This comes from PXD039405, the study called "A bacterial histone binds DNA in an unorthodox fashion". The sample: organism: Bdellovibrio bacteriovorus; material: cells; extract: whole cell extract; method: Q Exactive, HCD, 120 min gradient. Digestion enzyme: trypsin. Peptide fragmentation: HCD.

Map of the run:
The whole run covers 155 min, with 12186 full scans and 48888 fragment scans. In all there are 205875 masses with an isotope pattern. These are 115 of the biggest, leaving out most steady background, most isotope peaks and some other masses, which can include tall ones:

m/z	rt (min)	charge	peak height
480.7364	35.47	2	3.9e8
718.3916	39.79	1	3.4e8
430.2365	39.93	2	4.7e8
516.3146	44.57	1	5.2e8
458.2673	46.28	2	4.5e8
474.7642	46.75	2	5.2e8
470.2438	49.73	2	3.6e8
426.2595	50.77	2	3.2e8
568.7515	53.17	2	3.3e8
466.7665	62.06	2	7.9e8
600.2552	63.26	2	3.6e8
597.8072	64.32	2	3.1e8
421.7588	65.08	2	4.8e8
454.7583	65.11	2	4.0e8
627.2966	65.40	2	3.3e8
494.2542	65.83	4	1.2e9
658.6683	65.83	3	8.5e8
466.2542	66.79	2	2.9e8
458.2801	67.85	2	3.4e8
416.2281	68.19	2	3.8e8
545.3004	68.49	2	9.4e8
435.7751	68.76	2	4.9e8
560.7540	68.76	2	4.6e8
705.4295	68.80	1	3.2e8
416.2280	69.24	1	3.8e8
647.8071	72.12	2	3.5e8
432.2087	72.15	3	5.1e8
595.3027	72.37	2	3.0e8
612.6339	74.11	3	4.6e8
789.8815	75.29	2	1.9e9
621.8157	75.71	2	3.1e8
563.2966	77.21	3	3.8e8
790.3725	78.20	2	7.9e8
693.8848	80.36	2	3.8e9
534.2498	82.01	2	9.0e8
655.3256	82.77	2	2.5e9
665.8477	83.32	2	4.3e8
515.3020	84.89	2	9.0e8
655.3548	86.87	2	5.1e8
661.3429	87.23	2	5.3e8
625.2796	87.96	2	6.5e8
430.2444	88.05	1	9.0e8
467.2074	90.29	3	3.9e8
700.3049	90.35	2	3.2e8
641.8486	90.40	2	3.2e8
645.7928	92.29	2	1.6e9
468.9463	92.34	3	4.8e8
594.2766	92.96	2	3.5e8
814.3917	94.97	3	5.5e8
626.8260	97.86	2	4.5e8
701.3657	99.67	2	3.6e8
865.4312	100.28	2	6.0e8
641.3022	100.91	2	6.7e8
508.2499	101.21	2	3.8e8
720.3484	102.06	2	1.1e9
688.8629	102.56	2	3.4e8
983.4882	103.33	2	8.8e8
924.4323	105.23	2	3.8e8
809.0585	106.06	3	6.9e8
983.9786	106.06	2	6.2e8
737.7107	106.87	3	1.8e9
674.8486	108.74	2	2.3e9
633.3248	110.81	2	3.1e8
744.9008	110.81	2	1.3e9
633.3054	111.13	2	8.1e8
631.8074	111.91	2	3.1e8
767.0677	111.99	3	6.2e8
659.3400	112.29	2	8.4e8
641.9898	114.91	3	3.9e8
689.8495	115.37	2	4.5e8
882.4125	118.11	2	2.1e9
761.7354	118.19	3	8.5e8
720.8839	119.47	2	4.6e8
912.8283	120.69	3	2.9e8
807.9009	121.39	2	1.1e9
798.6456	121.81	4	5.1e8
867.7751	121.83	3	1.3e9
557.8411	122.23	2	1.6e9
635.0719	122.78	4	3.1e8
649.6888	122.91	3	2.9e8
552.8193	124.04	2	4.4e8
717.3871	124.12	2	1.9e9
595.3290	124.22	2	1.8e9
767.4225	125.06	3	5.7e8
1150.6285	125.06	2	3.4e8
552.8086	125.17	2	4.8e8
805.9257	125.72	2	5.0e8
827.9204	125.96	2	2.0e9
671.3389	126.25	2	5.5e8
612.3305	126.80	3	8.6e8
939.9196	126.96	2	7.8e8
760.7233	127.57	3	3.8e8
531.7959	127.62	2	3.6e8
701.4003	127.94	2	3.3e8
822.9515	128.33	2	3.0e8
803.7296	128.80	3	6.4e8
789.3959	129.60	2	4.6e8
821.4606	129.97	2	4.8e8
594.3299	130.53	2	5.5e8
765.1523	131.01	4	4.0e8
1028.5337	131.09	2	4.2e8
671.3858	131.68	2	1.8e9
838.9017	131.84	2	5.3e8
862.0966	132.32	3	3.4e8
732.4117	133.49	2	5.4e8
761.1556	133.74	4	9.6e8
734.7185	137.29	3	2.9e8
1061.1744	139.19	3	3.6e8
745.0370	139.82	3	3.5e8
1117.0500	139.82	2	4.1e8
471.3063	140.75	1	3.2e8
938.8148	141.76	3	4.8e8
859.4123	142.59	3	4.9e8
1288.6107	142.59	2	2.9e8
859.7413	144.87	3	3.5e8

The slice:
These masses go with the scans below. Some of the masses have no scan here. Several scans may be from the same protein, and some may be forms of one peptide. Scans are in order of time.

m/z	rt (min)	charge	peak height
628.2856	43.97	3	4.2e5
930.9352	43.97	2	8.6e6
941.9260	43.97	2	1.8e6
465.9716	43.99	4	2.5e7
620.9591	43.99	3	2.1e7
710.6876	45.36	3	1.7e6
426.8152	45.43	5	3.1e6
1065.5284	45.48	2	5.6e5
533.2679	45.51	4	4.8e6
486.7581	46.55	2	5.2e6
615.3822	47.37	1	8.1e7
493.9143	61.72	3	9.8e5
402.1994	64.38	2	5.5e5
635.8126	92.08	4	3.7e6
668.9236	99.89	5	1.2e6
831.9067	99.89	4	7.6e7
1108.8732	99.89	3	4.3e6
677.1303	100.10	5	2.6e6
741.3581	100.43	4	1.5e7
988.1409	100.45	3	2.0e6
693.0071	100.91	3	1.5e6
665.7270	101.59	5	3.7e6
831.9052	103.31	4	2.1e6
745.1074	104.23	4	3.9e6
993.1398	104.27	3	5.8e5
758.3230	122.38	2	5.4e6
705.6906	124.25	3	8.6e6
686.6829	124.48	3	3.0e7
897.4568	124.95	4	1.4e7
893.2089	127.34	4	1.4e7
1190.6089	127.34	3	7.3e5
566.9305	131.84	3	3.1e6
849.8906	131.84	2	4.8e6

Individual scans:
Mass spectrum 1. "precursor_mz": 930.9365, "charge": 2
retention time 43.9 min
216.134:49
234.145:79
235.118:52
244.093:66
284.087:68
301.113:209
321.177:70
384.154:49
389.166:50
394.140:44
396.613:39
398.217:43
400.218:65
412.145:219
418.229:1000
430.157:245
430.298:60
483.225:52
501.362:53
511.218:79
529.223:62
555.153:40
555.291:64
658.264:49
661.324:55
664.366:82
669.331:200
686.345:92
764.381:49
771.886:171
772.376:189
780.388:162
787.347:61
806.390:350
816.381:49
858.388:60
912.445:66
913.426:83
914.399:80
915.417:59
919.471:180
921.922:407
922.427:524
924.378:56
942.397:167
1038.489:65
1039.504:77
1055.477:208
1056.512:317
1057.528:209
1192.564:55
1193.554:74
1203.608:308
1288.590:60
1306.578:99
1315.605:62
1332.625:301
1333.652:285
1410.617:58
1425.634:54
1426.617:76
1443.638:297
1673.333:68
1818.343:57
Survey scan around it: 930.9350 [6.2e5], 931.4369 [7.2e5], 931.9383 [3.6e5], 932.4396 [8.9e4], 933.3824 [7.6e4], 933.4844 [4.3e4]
Fragment annotation: y2 +SK 234.145, y3 +S 321.177, y4 +P 418.229, y5 +H 555.291, y6 +N 669.331, y7 +H 806.390, y8 +L 919.471, y10 +FH 1203.608, y13++ +QVE 780.388, b4 430.157, b5 +V 529.223, b6 +E 658.264, b8 +FH 942.397, b9 +L 1055.477, b11 +HN 1306.578, b12 +H 1443.638, y2-H2O 216.134, y4-H2O 400.218, y9-NH3 1039.504, y11-NH3 1315.605, b3-H2O 284.087, b4-H2O 412.145, b5-H2O 511.218, b8-H2O 924.378, b12-H2O 1425.634, b12-NH3 1426.617, a8 914.399, precursor-H2O++ 921.922, precursor-NH3++ 922.427, internal-HP 235.118, internal-DQ 244.093, internal-GDQ 301.113, internal-HNH 389.166, internal-FHL 398.217
Call: EGDQVEFHLHNHPSSK
Probability correct: 0.99

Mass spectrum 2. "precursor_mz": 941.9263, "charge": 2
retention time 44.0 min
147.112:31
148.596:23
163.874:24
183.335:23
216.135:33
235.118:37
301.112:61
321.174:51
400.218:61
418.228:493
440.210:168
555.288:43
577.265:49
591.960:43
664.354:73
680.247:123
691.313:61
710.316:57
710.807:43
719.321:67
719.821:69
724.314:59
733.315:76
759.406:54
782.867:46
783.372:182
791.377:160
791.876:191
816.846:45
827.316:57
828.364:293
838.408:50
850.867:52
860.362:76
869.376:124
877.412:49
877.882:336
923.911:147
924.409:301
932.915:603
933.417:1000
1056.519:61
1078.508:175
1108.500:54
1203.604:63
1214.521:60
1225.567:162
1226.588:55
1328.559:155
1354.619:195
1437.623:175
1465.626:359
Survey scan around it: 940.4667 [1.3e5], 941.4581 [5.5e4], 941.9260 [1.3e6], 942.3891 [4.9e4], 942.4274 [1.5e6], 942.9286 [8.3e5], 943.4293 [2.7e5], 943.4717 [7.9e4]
Against scan 1, this peptide measures about 21.98 Da heavier. Recurring here: that scan's y3, y4, y5 and y10. Shifted by that mass, divided by the ion's charge: that scan's b6 to 680.247, b11 to 1328.559, b12 to 1465.626, y13++ to 791.377.
Fragment annotation: y1 +K 147.112, y3 +SS 321.174, y4 +P 418.228, y5 +H 555.288, y9 1056.519, y10 +F 1203.604, y11 +E[+21.9819] 1354.619, y13++ +QV 791.377, y15++ +GD 877.412, b6 680.247, b7 +F 827.316, b10 +HLH 1214.521, b11 +N 1328.559, b12 +H 1465.626, b12++ 733.315, y2-H2O 216.135, y4-H2O 400.218, y13-NH3++ 782.867, b12-H2O++ 724.314, b14-NH3++ 816.846, b15-NH3++ 860.362, a12 1437.623, precursor-H2O++ 932.915, precursor-NH3++ 933.417, internal-HP 235.118, internal-GDQ 301.112, y13++ M+1 791.876
Call: EGDQVEFHLHNHPSSK with a sodium ion in place of a proton (+21.982 Da); the site is not settled
Probability correct: 0.90

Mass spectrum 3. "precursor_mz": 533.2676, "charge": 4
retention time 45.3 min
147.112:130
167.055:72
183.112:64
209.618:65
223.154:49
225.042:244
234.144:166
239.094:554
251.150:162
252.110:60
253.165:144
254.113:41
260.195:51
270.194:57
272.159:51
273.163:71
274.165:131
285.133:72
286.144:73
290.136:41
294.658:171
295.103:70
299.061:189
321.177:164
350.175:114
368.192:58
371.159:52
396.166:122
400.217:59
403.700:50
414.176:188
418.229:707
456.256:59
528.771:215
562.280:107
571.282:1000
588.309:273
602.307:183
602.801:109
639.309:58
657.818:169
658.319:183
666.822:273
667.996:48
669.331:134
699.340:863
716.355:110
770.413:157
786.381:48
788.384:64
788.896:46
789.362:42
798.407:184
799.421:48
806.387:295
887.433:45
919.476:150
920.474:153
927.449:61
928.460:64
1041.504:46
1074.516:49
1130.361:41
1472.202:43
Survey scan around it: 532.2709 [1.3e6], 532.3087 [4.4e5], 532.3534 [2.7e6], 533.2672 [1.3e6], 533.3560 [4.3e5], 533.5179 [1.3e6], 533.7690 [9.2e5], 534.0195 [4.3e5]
Compared with scan 1, the neutral mass is about 269.18 Da heavier. The peaks in common include that scan's y2, y3, y4, y6, y7 and y8. Moved by the same mass: that scan's b4 to 699.340 (b6 here), b5 to 798.407 (b7 here), b6 to 927.449 (b8 here).
Fragment annotation: y1 +K 147.112, y2 +S 234.144, y3 +S 321.177, y4 +P 418.229, y4++ 209.618, y6 +NH 669.331, y7 +H 806.387, y7++ 403.700, y8 +L 919.476, y9++ +H 528.771, y10++ +F 602.307, y11++ +E 666.822, y12++ +V 716.355, b2 +IR 270.194, b4 +EG 456.256, b5 +D 571.282, b5++ 286.144, b6 +Q 699.340, b6++ 350.175, b7 +V 798.407, b8 +E 927.449, b9 +F 1074.516, b13++ 788.384, y4-H2O 400.217, y7-NH3 789.362, y11-H2O++ 657.818, y11-NH3++ 658.319, b2-NH3 253.165, a7 770.413, internal-HL-CO 223.154, internal-HL 251.150, internal-HN 252.110, internal-FH 285.133, internal-EFH-H2O 396.166, internal-EFH 414.176, y8 M+1 920.474, b8 M+1 928.460
Call: IREGDQVEFHLHNHPSSK
Probability correct: 0.99

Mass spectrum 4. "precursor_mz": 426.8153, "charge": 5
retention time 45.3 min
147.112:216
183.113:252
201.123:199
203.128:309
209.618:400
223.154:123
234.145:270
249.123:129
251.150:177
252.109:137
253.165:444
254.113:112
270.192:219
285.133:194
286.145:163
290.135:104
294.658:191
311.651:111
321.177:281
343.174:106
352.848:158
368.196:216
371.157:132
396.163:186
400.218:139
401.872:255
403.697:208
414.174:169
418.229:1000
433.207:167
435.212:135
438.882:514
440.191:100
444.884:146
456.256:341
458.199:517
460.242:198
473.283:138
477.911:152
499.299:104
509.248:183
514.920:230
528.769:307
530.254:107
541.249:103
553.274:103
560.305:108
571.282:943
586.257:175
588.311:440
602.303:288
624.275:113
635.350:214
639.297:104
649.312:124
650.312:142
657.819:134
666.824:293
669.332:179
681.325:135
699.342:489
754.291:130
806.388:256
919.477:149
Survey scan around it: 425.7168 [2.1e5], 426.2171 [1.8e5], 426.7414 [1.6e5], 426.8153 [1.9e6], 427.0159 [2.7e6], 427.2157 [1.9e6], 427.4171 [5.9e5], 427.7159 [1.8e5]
The same neutral mass as scan 3, at another charge and at about the same time. Recurring here: that scan's y4++, y6, y7, y7++, y8, y9++, y10++ and y11++.
Fragment annotation: y1 +K 147.112, y2 +S 234.145, y3 +S 321.177, y4 +P 418.229, y4++ 209.618, y6 +NH 669.332, y7 +H 806.388, y7++ 403.697, y8 +L 919.477, y8++ 460.242, y9++ +H 528.769, y9+++ 352.848, y10++ +F 602.303, y10+++ 401.872, y11++ +E 666.824, y11+++ 444.884, y12+++ +V 477.911, b2 +IR 270.192, b4 +EG 456.256, b5 +D 571.282, b5++ 286.145, b6 +Q 699.342, y4-H2O 400.218, y11-H2O++ 657.819, b2-NH3 253.165, b5-H2O 553.274, b6-H2O 681.325, internal-HL-CO 223.154, internal-HL 251.150, internal-HN 252.109, internal-FH 285.133, internal-REG 343.174, internal-EFH-H2O 396.163, internal-EFH 414.174, internal-REGD 458.199
Call: IREGDQVEFHLHNHPSSK
Probability correct: 0.99

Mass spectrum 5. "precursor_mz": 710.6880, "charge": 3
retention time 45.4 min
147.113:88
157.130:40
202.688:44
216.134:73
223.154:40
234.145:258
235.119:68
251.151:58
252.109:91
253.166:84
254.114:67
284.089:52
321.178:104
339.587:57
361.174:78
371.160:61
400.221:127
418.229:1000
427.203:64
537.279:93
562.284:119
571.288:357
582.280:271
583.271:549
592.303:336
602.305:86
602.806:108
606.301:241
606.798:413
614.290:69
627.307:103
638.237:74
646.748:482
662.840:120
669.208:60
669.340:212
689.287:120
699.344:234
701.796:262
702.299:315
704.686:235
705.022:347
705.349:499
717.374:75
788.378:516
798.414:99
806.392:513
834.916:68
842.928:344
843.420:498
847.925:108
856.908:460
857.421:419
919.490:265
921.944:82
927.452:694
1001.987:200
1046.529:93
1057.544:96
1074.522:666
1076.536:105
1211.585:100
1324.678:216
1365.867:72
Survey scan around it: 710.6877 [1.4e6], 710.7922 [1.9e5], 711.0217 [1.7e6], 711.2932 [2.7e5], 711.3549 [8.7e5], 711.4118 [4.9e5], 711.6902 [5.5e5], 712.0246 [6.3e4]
The same neutral mass as scan 3, in a different charge state and at about the same time. The peaks in common include that scan's y1, y2, y3, y4, y6, y7, y8 and y10++.
Fragment annotation: y1 +K 147.113, y2 +S 234.145, y3 +S 321.178, y4 +P 418.229, y6 +NH 669.340, y7 +H 806.392, y8 +L 919.490, y10++ +FH 602.305, b5 571.288, b6 +Q 699.344, b7 +V 798.414, b8 +E 927.452, b9 +F 1074.522, b10 +H 1211.585, b10++ 606.301, b11 +L 1324.678, b11++ 662.840, b13++ +HN 788.378, b14++ +H 856.908, y2-H2O 216.134, y4-H2O 400.221, y5-H2O 537.279, y15-H2O++ 857.421, y16-H2O++ 921.944, b2-NH3 253.166, b14-H2O++ 847.925, a9 1046.529, precursor-H2O+++ 704.686, precursor-NH3+++ 705.022, internal-HL-CO 223.154, internal-HP 235.119, internal-HL 251.151, internal-HN 252.109, y10++ M+1 602.806
Call: IREGDQVEFHLHNHPSSK
Probability correct: 0.99

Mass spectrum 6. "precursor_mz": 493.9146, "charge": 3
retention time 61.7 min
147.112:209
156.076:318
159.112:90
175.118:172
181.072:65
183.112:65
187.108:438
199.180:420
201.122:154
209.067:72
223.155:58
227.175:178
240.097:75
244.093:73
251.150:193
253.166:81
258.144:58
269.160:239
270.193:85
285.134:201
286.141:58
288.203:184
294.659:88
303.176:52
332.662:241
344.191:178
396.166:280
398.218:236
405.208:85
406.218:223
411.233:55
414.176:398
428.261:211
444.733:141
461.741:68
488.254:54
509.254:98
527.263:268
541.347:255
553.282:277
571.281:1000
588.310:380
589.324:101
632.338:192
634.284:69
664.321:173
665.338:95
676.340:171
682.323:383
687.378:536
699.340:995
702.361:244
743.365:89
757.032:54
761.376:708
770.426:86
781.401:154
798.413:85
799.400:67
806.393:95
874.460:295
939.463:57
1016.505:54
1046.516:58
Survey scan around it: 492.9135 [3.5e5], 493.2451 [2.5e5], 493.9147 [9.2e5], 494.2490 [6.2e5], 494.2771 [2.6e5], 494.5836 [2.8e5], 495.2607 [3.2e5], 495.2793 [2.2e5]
Against scan 4, the neutral mass is about 650.32 Da lighter. Recurring here: that scan's b2, b5, b5++ and b6. Moved by the same mass: that scan's y8 to 269.160 (y2 here).
Fragment annotation: y1 +H 156.076, y2 +L 269.160, y3 +H 406.218, y4 +F 553.282, y5 +E 682.323, y6 +V 781.401, b2 +IR 270.193, b5 +EGD 571.281, b5++ 286.141, b6 +Q 699.340, b7 +V 798.413, y2-H2O 251.150, y5-H2O 664.321, y5-H2O++ 332.662, b2-NH3 253.166, internal-EFH-H2O 396.166, internal-FHL 398.218, internal-EFH 414.176, internal-EFHL 527.263
Call: IREGDQVEFHLH
Probability correct: 0.99

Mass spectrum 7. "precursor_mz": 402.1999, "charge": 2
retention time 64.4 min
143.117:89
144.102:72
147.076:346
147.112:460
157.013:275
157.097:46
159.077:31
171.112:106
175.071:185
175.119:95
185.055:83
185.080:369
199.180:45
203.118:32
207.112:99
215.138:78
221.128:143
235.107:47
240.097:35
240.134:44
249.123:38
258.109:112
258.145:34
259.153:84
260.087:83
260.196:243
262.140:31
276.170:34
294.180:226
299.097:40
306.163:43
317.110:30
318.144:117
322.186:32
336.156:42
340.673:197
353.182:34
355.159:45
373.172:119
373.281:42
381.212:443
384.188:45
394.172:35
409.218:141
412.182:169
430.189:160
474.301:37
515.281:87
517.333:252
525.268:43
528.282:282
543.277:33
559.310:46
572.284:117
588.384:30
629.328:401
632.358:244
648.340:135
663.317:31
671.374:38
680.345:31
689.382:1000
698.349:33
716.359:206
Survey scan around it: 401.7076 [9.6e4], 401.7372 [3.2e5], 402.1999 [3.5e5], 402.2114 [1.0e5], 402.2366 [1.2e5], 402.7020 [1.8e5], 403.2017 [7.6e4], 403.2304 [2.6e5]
Fragment annotation: y1 +K 147.112, y2 +F 294.180, y3 +S 381.212, y4 +F 528.282, y5 +T 629.328, y6 +S 716.359, b2 +SS 175.071, y2-H2O 276.170, y5-H2O++ 306.163, y6-H2O 698.349, b3-H2O 258.109, a2 147.076, internal-STF-H2O 318.144, internal-STF 336.156
Call: SSTFSFK
Probability correct: 0.99

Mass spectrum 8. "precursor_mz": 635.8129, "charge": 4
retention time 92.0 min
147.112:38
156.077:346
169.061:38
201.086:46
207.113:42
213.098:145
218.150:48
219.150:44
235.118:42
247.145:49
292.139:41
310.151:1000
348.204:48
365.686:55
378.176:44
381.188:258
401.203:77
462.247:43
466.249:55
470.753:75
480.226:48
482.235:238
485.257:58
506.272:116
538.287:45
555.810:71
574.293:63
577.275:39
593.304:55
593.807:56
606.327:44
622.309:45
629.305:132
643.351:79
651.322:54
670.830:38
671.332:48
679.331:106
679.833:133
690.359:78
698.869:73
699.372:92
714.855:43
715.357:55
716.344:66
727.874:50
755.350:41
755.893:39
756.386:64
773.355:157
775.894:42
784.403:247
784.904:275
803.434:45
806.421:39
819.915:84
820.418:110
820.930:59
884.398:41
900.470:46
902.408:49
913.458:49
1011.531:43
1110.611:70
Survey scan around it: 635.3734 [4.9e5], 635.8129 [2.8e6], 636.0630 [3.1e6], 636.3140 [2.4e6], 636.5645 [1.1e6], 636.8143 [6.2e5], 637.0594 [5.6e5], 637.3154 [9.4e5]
Fragment annotation: y1 +H 156.077, y2 +G 213.098, y3 +P 310.151, y4 +A 381.188, y5 +T 482.235, y6 +F 629.305, y7 +S 716.344, y8 +G 773.355, y9 +E 902.408, b3 +LPH 348.204, b4 +N 462.247, b6 +ID 690.359, b7 +L 803.434, b8++ +H 470.753, b9 +A 1011.531, b9++ 506.272, b10 +V 1110.611, b10++ 555.810, b11++ +T 606.327, b13++ +GQ 698.869, b13+++ 466.249, b14+++ +G 485.257, b15++ +G 755.893, b16++ +G 784.403, b17++ +A 819.915, y3-H2O 292.139, y8-H2O 755.350, y8-H2O++ 378.176, y9-H2O 884.398, b16-NH3++ 775.894, internal-AE 201.086, internal-PH 235.118, internal-PHNID 577.275, b13++ M+1 699.372, b16++ M+1 784.904, b17++ M+1 820.418
Call: LPHNIDLHAVTGQGGGAEGSFTAPGH
Probability correct: 0.99

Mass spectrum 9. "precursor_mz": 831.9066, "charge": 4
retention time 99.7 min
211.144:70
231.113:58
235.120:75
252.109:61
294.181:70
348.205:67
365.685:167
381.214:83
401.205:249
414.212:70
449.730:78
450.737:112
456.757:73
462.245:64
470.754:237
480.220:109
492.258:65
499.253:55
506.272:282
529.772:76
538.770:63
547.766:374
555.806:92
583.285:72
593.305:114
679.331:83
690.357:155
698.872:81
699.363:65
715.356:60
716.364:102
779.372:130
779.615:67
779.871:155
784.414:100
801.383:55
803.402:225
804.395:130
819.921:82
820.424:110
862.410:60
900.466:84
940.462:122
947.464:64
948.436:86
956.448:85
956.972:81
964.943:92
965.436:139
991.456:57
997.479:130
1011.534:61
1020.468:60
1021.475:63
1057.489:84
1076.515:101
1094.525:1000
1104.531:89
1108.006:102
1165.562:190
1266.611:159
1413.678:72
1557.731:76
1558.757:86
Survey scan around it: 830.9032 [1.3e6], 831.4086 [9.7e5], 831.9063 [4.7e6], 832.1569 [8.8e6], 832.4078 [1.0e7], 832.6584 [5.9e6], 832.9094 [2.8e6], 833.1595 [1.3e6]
Relative to scan 8, the neutral mass is about 784.37 Da heavier. The peaks in common include scan 8's b4, b6, b8++, b9, b9++, b10++, b13++ and b17++. Moved by the same mass: that scan's y2 to 997.479 (y9 here), y3 to 1094.525 (y10 here), y4 to 1165.562 (y11 here), y5 to 1266.611 (y12 here), y6 to 1413.678 (y13 here).
Fragment annotation: y2 +FK 294.181, y3 +S 381.214, y6 +STF 716.364, y7 +S 803.402, y9 +GH 997.479, y10 +P 1094.525, y10++ 547.766, y11 +A 1165.562, y11++ 583.285, y12 +T 1266.611, y13 +F 1413.678, y15 +GS 1557.731, y15++ 779.372, y20++ 964.943, y22++ +GQ 1057.489, y23++ +T 1108.006, b2 +LP 211.144, b3 +H 348.205, b4 +N 462.245, b6 +ID 690.357, b8++ +LH 470.754, b9 +A 1011.534, b9++ 506.272, b10++ +V 555.806, b13++ +TGQ 698.872, b17++ 819.921, y10-H2O 1076.515, y21-NH3++ 1020.468, b20-H2O++ 947.464, internal-PH 235.120, internal-HN 252.109, internal-HNID 480.220, y15++ M+1 779.871, b17++ M+1 820.424, y20++ M+1 965.436
Call: LPHNIDLHAVTGQGGGAEGSFTAPGHSSTFSFK
Probability correct: 0.99

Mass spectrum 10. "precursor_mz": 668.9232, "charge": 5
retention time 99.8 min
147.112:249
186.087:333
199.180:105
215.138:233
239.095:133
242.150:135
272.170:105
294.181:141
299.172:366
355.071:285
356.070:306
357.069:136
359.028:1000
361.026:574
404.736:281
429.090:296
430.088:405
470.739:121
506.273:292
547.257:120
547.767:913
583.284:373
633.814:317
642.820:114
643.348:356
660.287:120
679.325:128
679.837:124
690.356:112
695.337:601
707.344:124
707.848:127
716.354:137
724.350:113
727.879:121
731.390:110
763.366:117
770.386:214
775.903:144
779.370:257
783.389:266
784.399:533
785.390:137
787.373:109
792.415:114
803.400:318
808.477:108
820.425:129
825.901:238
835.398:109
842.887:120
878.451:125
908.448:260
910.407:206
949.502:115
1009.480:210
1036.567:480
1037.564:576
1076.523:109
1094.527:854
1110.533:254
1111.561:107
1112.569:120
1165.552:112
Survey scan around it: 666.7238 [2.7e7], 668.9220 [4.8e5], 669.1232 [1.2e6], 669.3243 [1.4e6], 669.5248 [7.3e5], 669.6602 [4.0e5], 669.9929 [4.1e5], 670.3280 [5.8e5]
Fragment annotation: nothing assigned
Call: no confident match

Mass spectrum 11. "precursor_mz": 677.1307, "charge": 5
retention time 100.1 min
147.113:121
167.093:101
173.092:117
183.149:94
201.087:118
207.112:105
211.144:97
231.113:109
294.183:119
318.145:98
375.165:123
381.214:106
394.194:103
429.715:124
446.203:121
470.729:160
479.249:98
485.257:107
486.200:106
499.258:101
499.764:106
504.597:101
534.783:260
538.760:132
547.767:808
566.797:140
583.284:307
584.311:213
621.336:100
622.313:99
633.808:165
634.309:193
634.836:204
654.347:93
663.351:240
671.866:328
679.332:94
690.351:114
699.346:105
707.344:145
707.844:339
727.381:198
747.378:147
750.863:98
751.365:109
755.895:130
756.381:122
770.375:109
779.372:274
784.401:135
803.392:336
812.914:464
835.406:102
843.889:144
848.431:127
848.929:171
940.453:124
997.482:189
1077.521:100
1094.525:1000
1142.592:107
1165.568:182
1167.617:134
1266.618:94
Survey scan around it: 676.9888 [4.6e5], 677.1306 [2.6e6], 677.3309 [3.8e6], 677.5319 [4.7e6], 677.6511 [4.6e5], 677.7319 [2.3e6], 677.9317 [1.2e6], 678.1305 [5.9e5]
Fragment annotation: y1 +K 147.113, y2 +F 294.183, y3 +S 381.214, y7 803.392, y8 +H 940.453, y8++ 470.729, y9 +G 997.482, y10 +P 1094.525, y10++ 547.767, y11 +A 1165.568, y11++ 583.284, y12 +T 1266.618, y12++ 633.808, y13++ +F 707.344, y14++ +S 750.863, y15++ +G 779.372, y16++ +E 843.889, b2 +LP 211.144, b6 747.378, b8++ +LH 499.258, b9++ +A 534.783, b10 +V 1167.617, b10++ 584.311, b11++ +T 634.836, b12++ +G 663.351, b13++ +Q 727.381, b13+++ 485.257, b14++ +G 755.895, b15++ +G 784.401, b16++ +G 812.914, b17++ +A 848.431, y10-H2O++ 538.760, y15-H2O++ 770.375, b12-H2O++ 654.347, a2 183.149, internal-TA 173.092, internal-AE 201.087, b8++ M+1 499.764, y12++ M+1 634.309, y14++ M+1 751.365, b17++ M+1 848.929
Call: LPH[+57.0215]NIDLHAVTGQGGGAEGSFTAPGHSSTFSFK
Probability correct: 0.45
Not ruled out: LPHNIDLH[+57.0215]AVTGQGGGAEGSFTAPGHSSTFSFK [0.20]; LPHNID[+57.0215]LHAVTGQGGGAEGSFTAPGHSSTFSFK [0.05]
These differ only in where the modification sits.

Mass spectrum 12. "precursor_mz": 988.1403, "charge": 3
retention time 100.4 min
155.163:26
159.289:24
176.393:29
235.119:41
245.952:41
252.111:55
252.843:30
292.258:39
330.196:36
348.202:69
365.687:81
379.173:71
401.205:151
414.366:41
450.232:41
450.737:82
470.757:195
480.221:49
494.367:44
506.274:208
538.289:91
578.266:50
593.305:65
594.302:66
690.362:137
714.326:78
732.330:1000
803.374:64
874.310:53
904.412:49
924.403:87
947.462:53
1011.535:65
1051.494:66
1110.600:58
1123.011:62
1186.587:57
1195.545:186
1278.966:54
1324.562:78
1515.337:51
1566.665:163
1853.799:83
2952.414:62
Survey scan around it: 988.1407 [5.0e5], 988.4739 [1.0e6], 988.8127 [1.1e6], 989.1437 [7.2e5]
Compared with scan 9, this peptide measures about 362.20 Da lighter. The peaks in common include scan 9's b3, b6, b8++, b9 and b9++. Moved by the same mass: that scan's y10 to 732.330 (y7 here), y11 to 803.374 (y8 here), y12 to 904.412 (y9 here), y13 to 1051.494 (y10 here), y15 to 1195.545 (y12 here).
Fragment annotation: y5 578.266, y7 +PG 732.330, y8 +A 803.374, y9 +T 904.412, y10 +F 1051.494, y12 +GS 1195.545, y13 +E 1324.562, y17 1566.665, b3 +LPH 348.202, b6 +NID 690.362, b8++ +LH 470.757, b9 +A 1011.535, b9++ 506.274, b10 +V 1110.600, y7-H2O 714.326, b3-H2O 330.196, b20-H2O++ 947.462, internal-PH 235.119, internal-HN 252.111, internal-PGHS 379.173, internal-HNID 480.221
Call: LPHNIDLHAVTGQGGGAEGSFTAPGHSSTF
Probability correct: 0.90

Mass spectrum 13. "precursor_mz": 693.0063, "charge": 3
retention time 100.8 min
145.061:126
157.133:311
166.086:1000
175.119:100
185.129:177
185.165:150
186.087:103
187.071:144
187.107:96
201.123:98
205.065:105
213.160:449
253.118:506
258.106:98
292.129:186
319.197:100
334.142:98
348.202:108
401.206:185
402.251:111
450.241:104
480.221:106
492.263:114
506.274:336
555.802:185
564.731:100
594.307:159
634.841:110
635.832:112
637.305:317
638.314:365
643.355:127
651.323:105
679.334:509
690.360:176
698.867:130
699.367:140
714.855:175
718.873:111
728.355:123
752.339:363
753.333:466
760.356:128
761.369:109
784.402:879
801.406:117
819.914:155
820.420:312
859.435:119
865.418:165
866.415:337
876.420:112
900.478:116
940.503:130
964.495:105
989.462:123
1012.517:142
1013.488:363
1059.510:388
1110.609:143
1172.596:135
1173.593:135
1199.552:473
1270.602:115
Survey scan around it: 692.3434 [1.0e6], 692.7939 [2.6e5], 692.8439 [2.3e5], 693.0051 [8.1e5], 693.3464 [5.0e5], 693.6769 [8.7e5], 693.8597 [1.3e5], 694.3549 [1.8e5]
Against scan 8, the neutral mass is about 463.23 Da lighter. Recurring here: scan 8's b3, b6, b9++, b10, b10++, b13++, b16++ and b17++. Moved by the same mass: scan 8's y7 to 253.118 (y2 here).
Fragment annotation: y1 +F 166.086, y2 +S 253.118, y18++ 865.418, b3 +LPH 348.202, b6 +NID 690.360, b8 +LH 940.503, b9++ +A 506.274, b10 +V 1110.609, b10++ 555.802, b12++ +TG 634.841, b13++ +Q 698.867, b16++ +GGG 784.402, b17++ +A 819.914, y3-H2O 292.129, b14-NH3++ 718.873, internal-GGA 186.087, internal-HNID 480.221, b13++ M+1 699.367
Call: LPHNIDLHAVTGQGGGAEGSF
Probability correct: 0.99

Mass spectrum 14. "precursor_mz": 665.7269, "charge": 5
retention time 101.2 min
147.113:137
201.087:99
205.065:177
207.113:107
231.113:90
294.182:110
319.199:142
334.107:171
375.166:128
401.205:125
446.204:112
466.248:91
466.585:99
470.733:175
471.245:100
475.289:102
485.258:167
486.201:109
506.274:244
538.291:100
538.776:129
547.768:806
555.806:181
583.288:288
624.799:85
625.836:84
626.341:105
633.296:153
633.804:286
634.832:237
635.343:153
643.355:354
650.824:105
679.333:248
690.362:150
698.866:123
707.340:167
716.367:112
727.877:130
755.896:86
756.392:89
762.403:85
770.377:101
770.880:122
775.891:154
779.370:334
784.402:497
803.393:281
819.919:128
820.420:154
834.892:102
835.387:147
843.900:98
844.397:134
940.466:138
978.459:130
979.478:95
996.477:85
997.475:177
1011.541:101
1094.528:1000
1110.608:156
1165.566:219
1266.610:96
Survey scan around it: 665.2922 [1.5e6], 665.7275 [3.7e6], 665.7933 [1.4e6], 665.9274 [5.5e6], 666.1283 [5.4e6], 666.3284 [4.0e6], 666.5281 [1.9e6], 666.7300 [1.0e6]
The same neutral mass as scan 9, in a different charge state. Recurring here: that scan's y7, y9, y10, y10++, y11, y11++, y12 and y15++.
Fragment annotation: y1 +K 147.113, y2 +F 294.182, y6 716.367, y7 +S 803.393, y8 +H 940.466, y8++ 470.733, y9 +G 997.475, y10 +P 1094.528, y10++ 547.768, y11 +A 1165.566, y11++ 583.288, y12 +T 1266.610, y12++ 633.804, y13++ +F 707.340, y15++ +GS 779.370, y16++ +E 843.900, b6 690.362, b9 +LHA 1011.541, b9++ 506.274, b10 +V 1110.608, b10++ 555.806, b12++ +TG 634.832, b13++ +Q 698.866, b13+++ 466.248, b14+++ +G 485.258, b15++ +G 755.896, b16++ +G 784.402, b17++ +A 819.919, y9-H2O 979.478, y12-H2O++ 624.799, y15-H2O++ 770.377, y16-H2O++ 834.892, y16-NH3++ 835.387, b12-H2O++ 625.836, b16-NH3++ 775.891, internal-AE 201.087, b13+++ M+1 466.585, b12-H2O++ M+1 626.341, b15++ M+1 756.392, y15-H2O++ M+1 770.880, b17++ M+1 820.420, y16++ M+1 844.397
Call: LPHNIDLHAVTGQGGGAEGSFTAPGHSSTFSFK
Probability correct: 0.99

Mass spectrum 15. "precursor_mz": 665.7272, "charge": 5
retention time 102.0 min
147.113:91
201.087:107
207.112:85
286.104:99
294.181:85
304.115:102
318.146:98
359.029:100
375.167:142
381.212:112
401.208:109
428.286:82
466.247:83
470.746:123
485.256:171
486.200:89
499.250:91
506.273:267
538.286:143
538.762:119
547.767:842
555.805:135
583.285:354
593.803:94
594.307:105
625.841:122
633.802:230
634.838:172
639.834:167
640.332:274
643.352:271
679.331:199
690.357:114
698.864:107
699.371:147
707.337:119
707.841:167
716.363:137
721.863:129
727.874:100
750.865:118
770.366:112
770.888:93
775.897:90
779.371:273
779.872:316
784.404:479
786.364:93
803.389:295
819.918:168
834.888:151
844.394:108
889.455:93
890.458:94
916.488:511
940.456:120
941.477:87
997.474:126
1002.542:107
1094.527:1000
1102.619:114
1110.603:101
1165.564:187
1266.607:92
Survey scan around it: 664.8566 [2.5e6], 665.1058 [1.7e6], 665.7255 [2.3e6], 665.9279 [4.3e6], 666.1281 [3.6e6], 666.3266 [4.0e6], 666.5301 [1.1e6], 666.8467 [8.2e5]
The same precursor as scan 14. Recurring here: scan 14's y10, y10++, y11, y11++, y12, y12++, y13++ and y15++.
Fragment annotation: y1 +K 147.113, y2 +F 294.181, y3 +S 381.212, y6 +STF 716.363, y7 +S 803.389, y8 +H 940.456, y9 +G 997.474, y10 +P 1094.527, y10++ 547.767, y11 +A 1165.564, y11++ 583.285, y12 +T 1266.607, y12++ 633.802, y13++ +F 707.337, y14++ +S 750.865, y15++ +G 779.371, b6 690.357, b8++ +LH 470.746, b9++ +A 506.273, b10 +V 1110.603, b10++ 555.805, b12++ +TG 634.838, b13++ +Q 698.864, b13+++ 466.247, b14+++ +G 485.256, b16++ +GG 784.404, b17++ +A 819.918, y7-NH3 786.364, y10-H2O++ 538.762, y15-H2O++ 770.366, y16-H2O++ 834.888, b12-H2O++ 625.841, b16-NH3++ 775.897, internal-AE 201.087, b13++ M+1 699.371, y13++ M+1 707.841, y15++ M+1 779.872
Call: LPHNIDLHAVTGQGGGAEGSFTAPGHSSTFSFK
Probability correct: 0.99

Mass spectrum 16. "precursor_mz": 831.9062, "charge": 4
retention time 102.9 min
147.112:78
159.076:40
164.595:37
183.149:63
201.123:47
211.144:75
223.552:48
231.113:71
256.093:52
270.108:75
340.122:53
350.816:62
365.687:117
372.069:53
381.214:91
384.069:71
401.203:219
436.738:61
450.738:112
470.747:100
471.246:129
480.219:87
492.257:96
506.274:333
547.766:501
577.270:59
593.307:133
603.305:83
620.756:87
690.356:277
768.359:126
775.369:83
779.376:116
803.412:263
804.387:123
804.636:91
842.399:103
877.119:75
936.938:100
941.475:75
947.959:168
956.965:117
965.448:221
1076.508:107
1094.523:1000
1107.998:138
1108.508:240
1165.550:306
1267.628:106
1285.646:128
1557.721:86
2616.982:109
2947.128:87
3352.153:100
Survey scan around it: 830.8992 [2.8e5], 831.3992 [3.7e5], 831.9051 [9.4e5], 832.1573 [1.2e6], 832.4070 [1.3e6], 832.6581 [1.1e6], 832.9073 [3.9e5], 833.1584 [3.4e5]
Same precursor as scan 9, but 3 min later. Recurring here: that scan's b9++, y3, y10, y10++, y11, y15, y15++ and y23++.
Fragment annotation: y1 +K 147.112, y3 +SF 381.214, y10 1094.523, y10++ 547.766, y11 +A 1165.550, y15 1557.721, y15++ 779.376, y23++ 1107.998, b2 +LP 211.144, b6 690.356, b8++ +LH 470.747, b9++ +A 506.274, y10-H2O 1076.508, b20-NH3++ 947.959, a2 183.149, internal-TG 159.076, internal-VT 201.123, internal-HNID 480.219, internal-PHNID 577.270, y23++ M+1 1108.508
Call: LPHNIDLHAVTGQGGGAEGSFTAPGHSSTFSFK
Probability correct: 0.90

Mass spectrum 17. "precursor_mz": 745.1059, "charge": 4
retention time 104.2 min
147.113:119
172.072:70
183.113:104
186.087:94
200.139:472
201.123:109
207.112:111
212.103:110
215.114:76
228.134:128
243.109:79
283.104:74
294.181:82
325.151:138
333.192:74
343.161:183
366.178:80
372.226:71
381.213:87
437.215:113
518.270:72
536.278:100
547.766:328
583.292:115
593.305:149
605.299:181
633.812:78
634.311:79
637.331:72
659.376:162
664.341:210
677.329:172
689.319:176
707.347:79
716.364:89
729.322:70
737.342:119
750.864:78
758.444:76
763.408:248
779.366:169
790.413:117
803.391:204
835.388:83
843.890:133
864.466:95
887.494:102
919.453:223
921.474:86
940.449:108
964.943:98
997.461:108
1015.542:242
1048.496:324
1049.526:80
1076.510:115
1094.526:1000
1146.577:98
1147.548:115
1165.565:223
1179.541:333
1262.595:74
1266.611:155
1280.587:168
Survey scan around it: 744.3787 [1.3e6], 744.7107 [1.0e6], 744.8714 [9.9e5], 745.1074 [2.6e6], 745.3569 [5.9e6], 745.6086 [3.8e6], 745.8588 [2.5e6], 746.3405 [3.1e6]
Compared with scan 16, this peptide measures about 347.20 Da lighter. Recurring here: scan 16's y1, y3, y10, y10++, y11 and y15++. Shifted by that mass: that scan's b6 to 343.161 (b3 here).
Fragment annotation: y1 +K 147.113, y2 +F 294.181, y3 +S 381.213, y6 +STF 716.364, y7 +S 803.391, y8 +H 940.449, y10 +PG 1094.526, y10++ 547.766, y11 +A 1165.565, y11++ 583.292, y12 +T 1266.611, y12++ 633.812, y13++ +F 707.347, y14++ +S 750.864, y15++ +G 779.366, y16++ +E 843.890, y20++ 964.943, b2 +NI 228.134, b3 +D 343.161, b5 +LH 593.305, b6 +A 664.341, b7 +V 763.408, b8 +T 864.466, b9 +G 921.474, b10 +Q 1049.526, y10-H2O 1076.510, y11-H2O 1147.548, b3-H2O 325.151, a2 200.139, internal-GGG 172.072, internal-VT-H2O 183.113, internal-GQ 186.087, internal-VT 201.123, internal-GQG 243.109, internal-DLH 366.178, internal-DLHA 437.215, y12++ M+1 634.311
Call: NIDLHAVTGQGGGAEGSFTAPGHSSTFSFK
Probability correct: 0.99

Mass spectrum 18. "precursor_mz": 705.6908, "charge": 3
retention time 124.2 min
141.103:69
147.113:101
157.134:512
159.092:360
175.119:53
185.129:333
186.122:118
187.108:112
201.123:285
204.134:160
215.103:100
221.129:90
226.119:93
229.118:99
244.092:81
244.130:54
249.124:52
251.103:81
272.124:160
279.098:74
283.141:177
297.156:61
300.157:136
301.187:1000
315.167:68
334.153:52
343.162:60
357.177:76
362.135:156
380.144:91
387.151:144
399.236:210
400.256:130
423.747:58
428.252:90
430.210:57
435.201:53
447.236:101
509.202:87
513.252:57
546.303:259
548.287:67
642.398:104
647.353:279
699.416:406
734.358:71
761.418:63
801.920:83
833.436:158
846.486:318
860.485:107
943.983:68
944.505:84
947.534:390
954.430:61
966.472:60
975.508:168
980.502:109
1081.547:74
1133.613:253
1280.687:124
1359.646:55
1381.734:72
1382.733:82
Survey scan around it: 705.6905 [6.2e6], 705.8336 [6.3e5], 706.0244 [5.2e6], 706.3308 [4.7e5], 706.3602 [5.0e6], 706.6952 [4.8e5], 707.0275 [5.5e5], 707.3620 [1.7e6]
Fragment annotation: y1 +K 147.113, y2 +G 204.134, y3 +P 301.187, y4 +V 400.256, y6 +GK[+57.0215] 642.398, y7 +G 699.416, y8 +F 846.486, y8++ 423.747, y9 +T 947.534, y10 +W 1133.613, y11 +F 1280.687, y12 +T 1381.734, b2 +LA 185.129, b3 +D 300.157, b4 +G 357.177, y2-H2O 186.122, y2-NH3 187.108, a2 157.134, internal-VD 215.103, internal-TF-CO 221.129, internal-ADG 244.092, internal-TF 249.124, internal-DY-CO 251.103, internal-DGV 272.124, internal-DY 279.098, internal-FW 334.153, internal-ADGV 343.162, internal-DYT-H2O 362.135, internal-DYT 380.144, internal-DGVD 387.151, internal-GGK[+57.0215]V 399.236, internal-TFW 435.201, internal-FGGK[+57.0215] 447.236, imm(W) 159.092, y12 M+1 1382.733
Call: LADGVDYTFWTFGGK[+57.0215]VPGK
Probability correct: 0.75

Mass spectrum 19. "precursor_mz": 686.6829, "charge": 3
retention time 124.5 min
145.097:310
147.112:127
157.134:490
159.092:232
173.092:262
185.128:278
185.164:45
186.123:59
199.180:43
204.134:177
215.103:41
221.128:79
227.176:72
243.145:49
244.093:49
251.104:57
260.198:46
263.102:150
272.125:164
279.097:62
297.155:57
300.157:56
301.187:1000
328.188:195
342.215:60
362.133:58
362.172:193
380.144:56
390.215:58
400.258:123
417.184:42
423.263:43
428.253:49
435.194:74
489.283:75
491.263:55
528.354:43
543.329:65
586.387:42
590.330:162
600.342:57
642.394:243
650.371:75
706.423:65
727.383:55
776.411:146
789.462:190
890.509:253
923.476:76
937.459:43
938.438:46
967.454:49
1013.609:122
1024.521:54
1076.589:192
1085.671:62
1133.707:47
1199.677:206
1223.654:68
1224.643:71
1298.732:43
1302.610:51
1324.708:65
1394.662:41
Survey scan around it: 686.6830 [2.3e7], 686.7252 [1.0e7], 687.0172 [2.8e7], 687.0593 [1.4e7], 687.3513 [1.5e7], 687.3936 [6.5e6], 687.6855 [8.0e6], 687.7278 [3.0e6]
Fragment annotation: y1 +K 147.112, y2 +G 204.134, y3 +P 301.187, y4 +V 400.258, y5 +K 528.354, y7 +GG 642.394, y8 +F 789.462, y9 +T 890.509, y10 +W 1076.589, y11 +F 1223.654, y12 +T 1324.708, y17++ 937.459, b2 +LA 185.128, b3 +D 300.157, y2-H2O 186.123, a2 157.134, internal-VD 215.103, internal-GGK 243.145, internal-ADG 244.093, internal-DY-CO 251.104, internal-DGV 272.125, internal-DY 279.097, internal-GGKV 342.215, internal-DYT-H2O 362.133, internal-DYT 380.144, internal-FGGK 390.215, imm(W) 159.092
Call: LADGVDYTFWTFGGKVPGK
Probability correct: 0.99

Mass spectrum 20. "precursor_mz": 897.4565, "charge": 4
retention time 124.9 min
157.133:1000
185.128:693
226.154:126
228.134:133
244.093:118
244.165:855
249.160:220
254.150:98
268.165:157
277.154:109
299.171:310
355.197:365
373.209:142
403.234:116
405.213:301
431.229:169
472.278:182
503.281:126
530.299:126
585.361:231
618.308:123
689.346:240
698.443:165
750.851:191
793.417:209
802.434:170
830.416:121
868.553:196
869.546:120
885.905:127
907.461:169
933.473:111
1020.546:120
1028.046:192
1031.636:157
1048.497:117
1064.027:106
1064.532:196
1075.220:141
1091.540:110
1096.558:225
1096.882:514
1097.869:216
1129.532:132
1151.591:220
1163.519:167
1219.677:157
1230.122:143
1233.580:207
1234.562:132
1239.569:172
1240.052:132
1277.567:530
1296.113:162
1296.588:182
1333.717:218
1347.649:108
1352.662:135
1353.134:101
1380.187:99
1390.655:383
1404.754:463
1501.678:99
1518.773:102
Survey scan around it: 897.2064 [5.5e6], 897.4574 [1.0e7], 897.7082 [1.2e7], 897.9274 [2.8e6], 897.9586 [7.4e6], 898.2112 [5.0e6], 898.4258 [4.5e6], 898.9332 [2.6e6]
Fragment annotation: y2 +PK 244.165, y3 +E 373.209, y4 +V 472.278, y5 +L 585.361, y6 +I 698.443, y8 +GL 868.553, y11 +GMY 1219.677, y12 +N 1333.717, y13 +A 1404.754, y19++ 1028.046, y30+++ 1096.558, b2 +AL 185.128, b3 +N 299.171, b20++ 1091.540, y2-H2O 226.154, y3-H2O 355.197, a2 157.133, internal-LN 228.134, internal-LY-CO 249.160, internal-PVG 254.150, internal-PGL 268.165, internal-LY 277.154, internal-PGLY 431.229, internal-PGLYV 530.299
Call: ALNPGLYVYHC[+57.0215]ATAPVGM[+15.9949]HIANGMYGLILVEPK isolated at M+1
Probability correct: 0.90

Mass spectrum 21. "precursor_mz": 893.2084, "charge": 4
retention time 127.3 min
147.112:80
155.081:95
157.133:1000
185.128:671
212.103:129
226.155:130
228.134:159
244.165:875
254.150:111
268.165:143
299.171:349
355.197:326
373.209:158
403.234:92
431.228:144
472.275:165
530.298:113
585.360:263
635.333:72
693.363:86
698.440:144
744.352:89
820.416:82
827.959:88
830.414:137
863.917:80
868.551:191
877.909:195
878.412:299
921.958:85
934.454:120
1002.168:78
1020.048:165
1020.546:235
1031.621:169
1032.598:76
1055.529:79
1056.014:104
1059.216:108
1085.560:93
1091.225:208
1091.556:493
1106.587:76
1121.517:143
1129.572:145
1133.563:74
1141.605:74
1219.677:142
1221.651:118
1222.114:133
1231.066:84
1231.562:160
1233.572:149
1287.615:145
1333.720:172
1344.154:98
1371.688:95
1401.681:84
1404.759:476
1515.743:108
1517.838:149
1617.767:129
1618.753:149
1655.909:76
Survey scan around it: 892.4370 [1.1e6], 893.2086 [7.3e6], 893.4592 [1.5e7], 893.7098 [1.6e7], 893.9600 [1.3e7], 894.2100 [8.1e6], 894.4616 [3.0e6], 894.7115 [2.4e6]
Fragment annotation: y1 +K 147.112, y2 +P 244.165, y3 +E 373.209, y4 +V 472.275, y5 +L 585.360, y6 +I 698.440, y8 +GL 868.551, y9 +Y 1031.621, y11 +GM 1219.677, y12 +N 1333.720, y13 +A 1404.759, y14 +I 1517.838, y15++ +H 827.959, y19++ 1020.048, y22++ +ATA 1141.605, y25++ +YHC[+57.0215] 1371.688, y27+++ +YV 1002.168, y30+++ +PGL 1091.225, b2 +AL 185.128, b3 +N 299.171, y2-H2O 226.155, y3-H2O 355.197, a2 157.133, internal-PG 155.081, internal-NP 212.103, internal-LN 228.134, internal-PVG 254.150, internal-PGL 268.165, internal-PGLY 431.228, internal-PGLYV 530.298, internal-PVGMHI 635.333, internal-PGLYVY 693.363, y19++ M+1 1020.546, y30+++ M+1 1091.556
Call: ALNPGLYVYHC[+57.0215]ATAPVGMHIANGMYGLILVEPK
Probability correct: 0.99

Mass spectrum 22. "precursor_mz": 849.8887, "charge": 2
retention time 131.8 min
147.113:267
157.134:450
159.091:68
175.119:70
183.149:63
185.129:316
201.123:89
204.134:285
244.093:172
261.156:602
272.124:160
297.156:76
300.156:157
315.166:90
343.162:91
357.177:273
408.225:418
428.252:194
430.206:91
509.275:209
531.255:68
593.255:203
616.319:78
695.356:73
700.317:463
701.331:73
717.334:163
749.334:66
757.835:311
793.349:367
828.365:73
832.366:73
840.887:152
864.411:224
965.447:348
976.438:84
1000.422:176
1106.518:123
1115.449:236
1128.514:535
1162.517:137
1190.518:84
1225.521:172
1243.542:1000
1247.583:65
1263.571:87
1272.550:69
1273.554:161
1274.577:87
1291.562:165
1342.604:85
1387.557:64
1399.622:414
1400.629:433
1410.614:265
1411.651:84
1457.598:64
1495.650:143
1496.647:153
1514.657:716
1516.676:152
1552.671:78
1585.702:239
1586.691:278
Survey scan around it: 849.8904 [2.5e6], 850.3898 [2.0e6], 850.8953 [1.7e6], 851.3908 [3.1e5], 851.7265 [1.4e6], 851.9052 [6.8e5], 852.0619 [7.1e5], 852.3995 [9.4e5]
Compared with scan 19, the neutral mass is about 359.26 Da lighter. The peaks in common include that scan's b2, b3, y1 and y2. Moved by the same mass, divided by the ion's charge: scan 19's y17++ to 757.835 (y13++ here).
Fragment annotation: y1 +K 147.113, y2 +G 204.134, y3 +G 261.156, y4 +F 408.225, y5 +T 509.275, y6 +W 695.356, y9 +YTF 1106.518, y10 +D[+21.9819] 1243.542, y11 +V 1342.604, y12 +G 1399.622, y12++ 700.317, y13 +D 1514.657, y13++ 757.835, y14 +A 1585.702, y14++ 793.349, b2 +LA 185.129, b3 +D 300.156, b4 +G 357.177, b6 +VD[+21.9819] 593.255, b10 1190.518, b11 +T 1291.562, b13 +FG 1495.650, b14 +G 1552.671, y10-H2O 1225.521, y13-H2O 1496.647, b11-H2O 1273.554, a2 157.134, a10 1162.517, a11 1263.571, precursor-H2O++ 840.887, internal-ADG 244.093, internal-DGV 272.124, internal-ADGV 343.162, imm(W) 159.091, y12 M+1 1400.629
Call: LADGVDYTFWTFGGK with a sodium ion in place of a proton (+21.982 Da) (unlocalised)
Probability correct: 0.90

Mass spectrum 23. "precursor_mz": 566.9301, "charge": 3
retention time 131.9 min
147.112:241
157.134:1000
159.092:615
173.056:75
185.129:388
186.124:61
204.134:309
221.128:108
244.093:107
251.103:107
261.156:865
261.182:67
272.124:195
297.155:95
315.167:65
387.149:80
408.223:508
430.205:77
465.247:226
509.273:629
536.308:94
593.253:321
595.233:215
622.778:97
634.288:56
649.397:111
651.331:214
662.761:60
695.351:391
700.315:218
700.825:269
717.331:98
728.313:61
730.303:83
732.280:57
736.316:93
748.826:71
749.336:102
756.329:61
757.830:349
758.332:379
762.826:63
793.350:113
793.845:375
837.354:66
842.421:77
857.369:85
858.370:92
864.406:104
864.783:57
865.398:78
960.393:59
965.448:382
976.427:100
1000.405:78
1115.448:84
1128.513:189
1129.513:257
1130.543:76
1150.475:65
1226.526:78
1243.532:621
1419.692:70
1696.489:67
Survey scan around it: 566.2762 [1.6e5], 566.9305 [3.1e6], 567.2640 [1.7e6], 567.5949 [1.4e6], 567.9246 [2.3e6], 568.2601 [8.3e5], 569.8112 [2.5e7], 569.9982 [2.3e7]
Same neutral mass as scan 22, in a different charge state and at about the same time. Recurring here: that scan's y3, y4, y5, y6, y10, y12++, y13++ and y14++.
Fragment annotation: y1 +K 147.112, y2 +G 204.134, y3 +G 261.156, y4 +F 408.223, y5 +T 509.273, y6 +W 695.351, y7 +F 842.421, y10 +D[+21.9819]YT 1243.532, y12++ +GV 700.315, y13++ +D 757.830, y14++ +A 793.350, b2 +LA 185.129, b6 593.253, b8 +YT 857.369, y2-H2O 186.124, y10-NH3 1226.526, y13-H2O++ 748.826, a2 157.134, internal-DG 173.056, internal-ADG 244.093, internal-DGV 272.124, imm(W) 159.092, y13++ M+1 758.332, b8 M+1 858.370
Call: LADGVDYTFWTFGGK with a sodium ion in place of a proton (+21.982 Da); the site is not settled
Probability correct: 0.90

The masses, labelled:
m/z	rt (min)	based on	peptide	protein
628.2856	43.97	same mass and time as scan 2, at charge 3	EGDQVEFHLHNHPSSK, carrying a sodium ion in place of a proton (+21.982 Da) at an undetermined site	Copper-containing nitrite reductase (Q6MK08)
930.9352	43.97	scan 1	EGDQVEFHLHNHPSSK	Copper-containing nitrite reductase (Q6MK08)
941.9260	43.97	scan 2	EGDQVEFHLHNHPSSK with a sodium ion in place of a proton (+21.982 Da); the site is not settled	Copper-containing nitrite reductase (Q6MK08)
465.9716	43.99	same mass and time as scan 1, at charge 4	EGDQVEFHLHNHPSSK	Copper-containing nitrite reductase (Q6MK08)
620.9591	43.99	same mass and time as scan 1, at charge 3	EGDQVEFHLHNHPSSK	Copper-containing nitrite reductase (Q6MK08)
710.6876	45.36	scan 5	IREGDQVEFHLHNHPSSK	Copper-containing nitrite reductase (Q6MK08)
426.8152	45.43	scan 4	IREGDQVEFHLHNHPSSK	Copper-containing nitrite reductase (Q6MK08)
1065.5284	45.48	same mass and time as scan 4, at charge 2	IREGDQVEFHLHNHPSSK	Copper-containing nitrite reductase (Q6MK08)
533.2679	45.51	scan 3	IREGDQVEFHLHNHPSSK	Copper-containing nitrite reductase (Q6MK08)
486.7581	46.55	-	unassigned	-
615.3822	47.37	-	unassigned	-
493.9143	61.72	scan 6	IREGDQVEFHLH	Copper-containing nitrite reductase (Q6MK08)
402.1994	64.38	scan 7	SSTFSFK	Copper-containing nitrite reductase (Q6MK08)
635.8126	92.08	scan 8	LPHNIDLHAVTGQGGGAEGSFTAPGH	Copper-containing nitrite reductase (Q6MK08)
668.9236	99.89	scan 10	unassigned	-
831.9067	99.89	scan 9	LPHNIDLHAVTGQGGGAEGSFTAPGHSSTFSFK	Copper-containing nitrite reductase (Q6MK08)
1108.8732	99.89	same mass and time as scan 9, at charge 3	LPHNIDLHAVTGQGGGAEGSFTAPGHSSTFSFK	Copper-containing nitrite reductase (Q6MK08)
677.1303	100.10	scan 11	LPH[+57.0215]NIDLHAVTGQGGGAEGSFTAPGHSSTFSFK (only a guess)	Copper-containing nitrite reductase (Q6MK08), if the peptide is right
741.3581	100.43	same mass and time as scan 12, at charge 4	LPHNIDLHAVTGQGGGAEGSFTAPGHSSTF	Copper-containing nitrite reductase (Q6MK08)
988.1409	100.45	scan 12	LPHNIDLHAVTGQGGGAEGSFTAPGHSSTF	Copper-containing nitrite reductase (Q6MK08)
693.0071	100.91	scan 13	LPHNIDLHAVTGQGGGAEGSF	Copper-containing nitrite reductase (Q6MK08)
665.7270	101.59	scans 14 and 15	LPHNIDLHAVTGQGGGAEGSFTAPGHSSTFSFK	Copper-containing nitrite reductase (Q6MK08)
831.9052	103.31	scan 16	LPHNIDLHAVTGQGGGAEGSFTAPGHSSTFSFK	Copper-containing nitrite reductase (Q6MK08)
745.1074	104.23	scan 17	NIDLHAVTGQGGGAEGSFTAPGHSSTFSFK	Copper-containing nitrite reductase (Q6MK08)
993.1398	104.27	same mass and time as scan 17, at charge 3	NIDLHAVTGQGGGAEGSFTAPGHSSTFSFK	Copper-containing nitrite reductase (Q6MK08)
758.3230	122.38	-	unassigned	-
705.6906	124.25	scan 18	LADGVDYTFWTFGGK[+57.0215]VPGK (uncertain)	Copper-containing nitrite reductase (Q6MK08), if the peptide is right
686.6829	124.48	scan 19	LADGVDYTFWTFGGKVPGK	Copper-containing nitrite reductase (Q6MK08)
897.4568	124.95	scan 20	ALNPGLYVYHC[+57.0215]ATAPVGM[+15.9949]HIANGMYGLILVEPK isolated at M+1	Copper-containing nitrite reductase (Q6MK08)
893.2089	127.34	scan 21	ALNPGLYVYHC[+57.0215]ATAPVGMHIANGMYGLILVEPK	Copper-containing nitrite reductase (Q6MK08)
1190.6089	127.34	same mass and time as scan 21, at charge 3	ALNPGLYVYHC[+57.0215]ATAPVGMHIANGMYGLILVEPK	Copper-containing nitrite reductase (Q6MK08)
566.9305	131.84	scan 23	LADGVDYTFWTFGGK with a sodium ion in place of a proton (+21.982 Da); the site is not settled	Copper-containing nitrite reductase (Q6MK08)
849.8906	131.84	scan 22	LADGVDYTFWTFGGK with a sodium ion in place of a proton (+21.982 Da) (unlocalised)	Copper-containing nitrite reductase (Q6MK08)

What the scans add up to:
- Scans 1, 2, 3, 4, 5, 6, 7, 8, 9, 12, 13, 14, 15, 16, 17, 19, 20, 21, 22 and 23: 12 peptides of Copper-containing nitrite reductase (Bd2608, Q6MK08). These scans cover residues 67-85 and 89-172 of its 471 residues. Scans 11 and 18 may belong here too.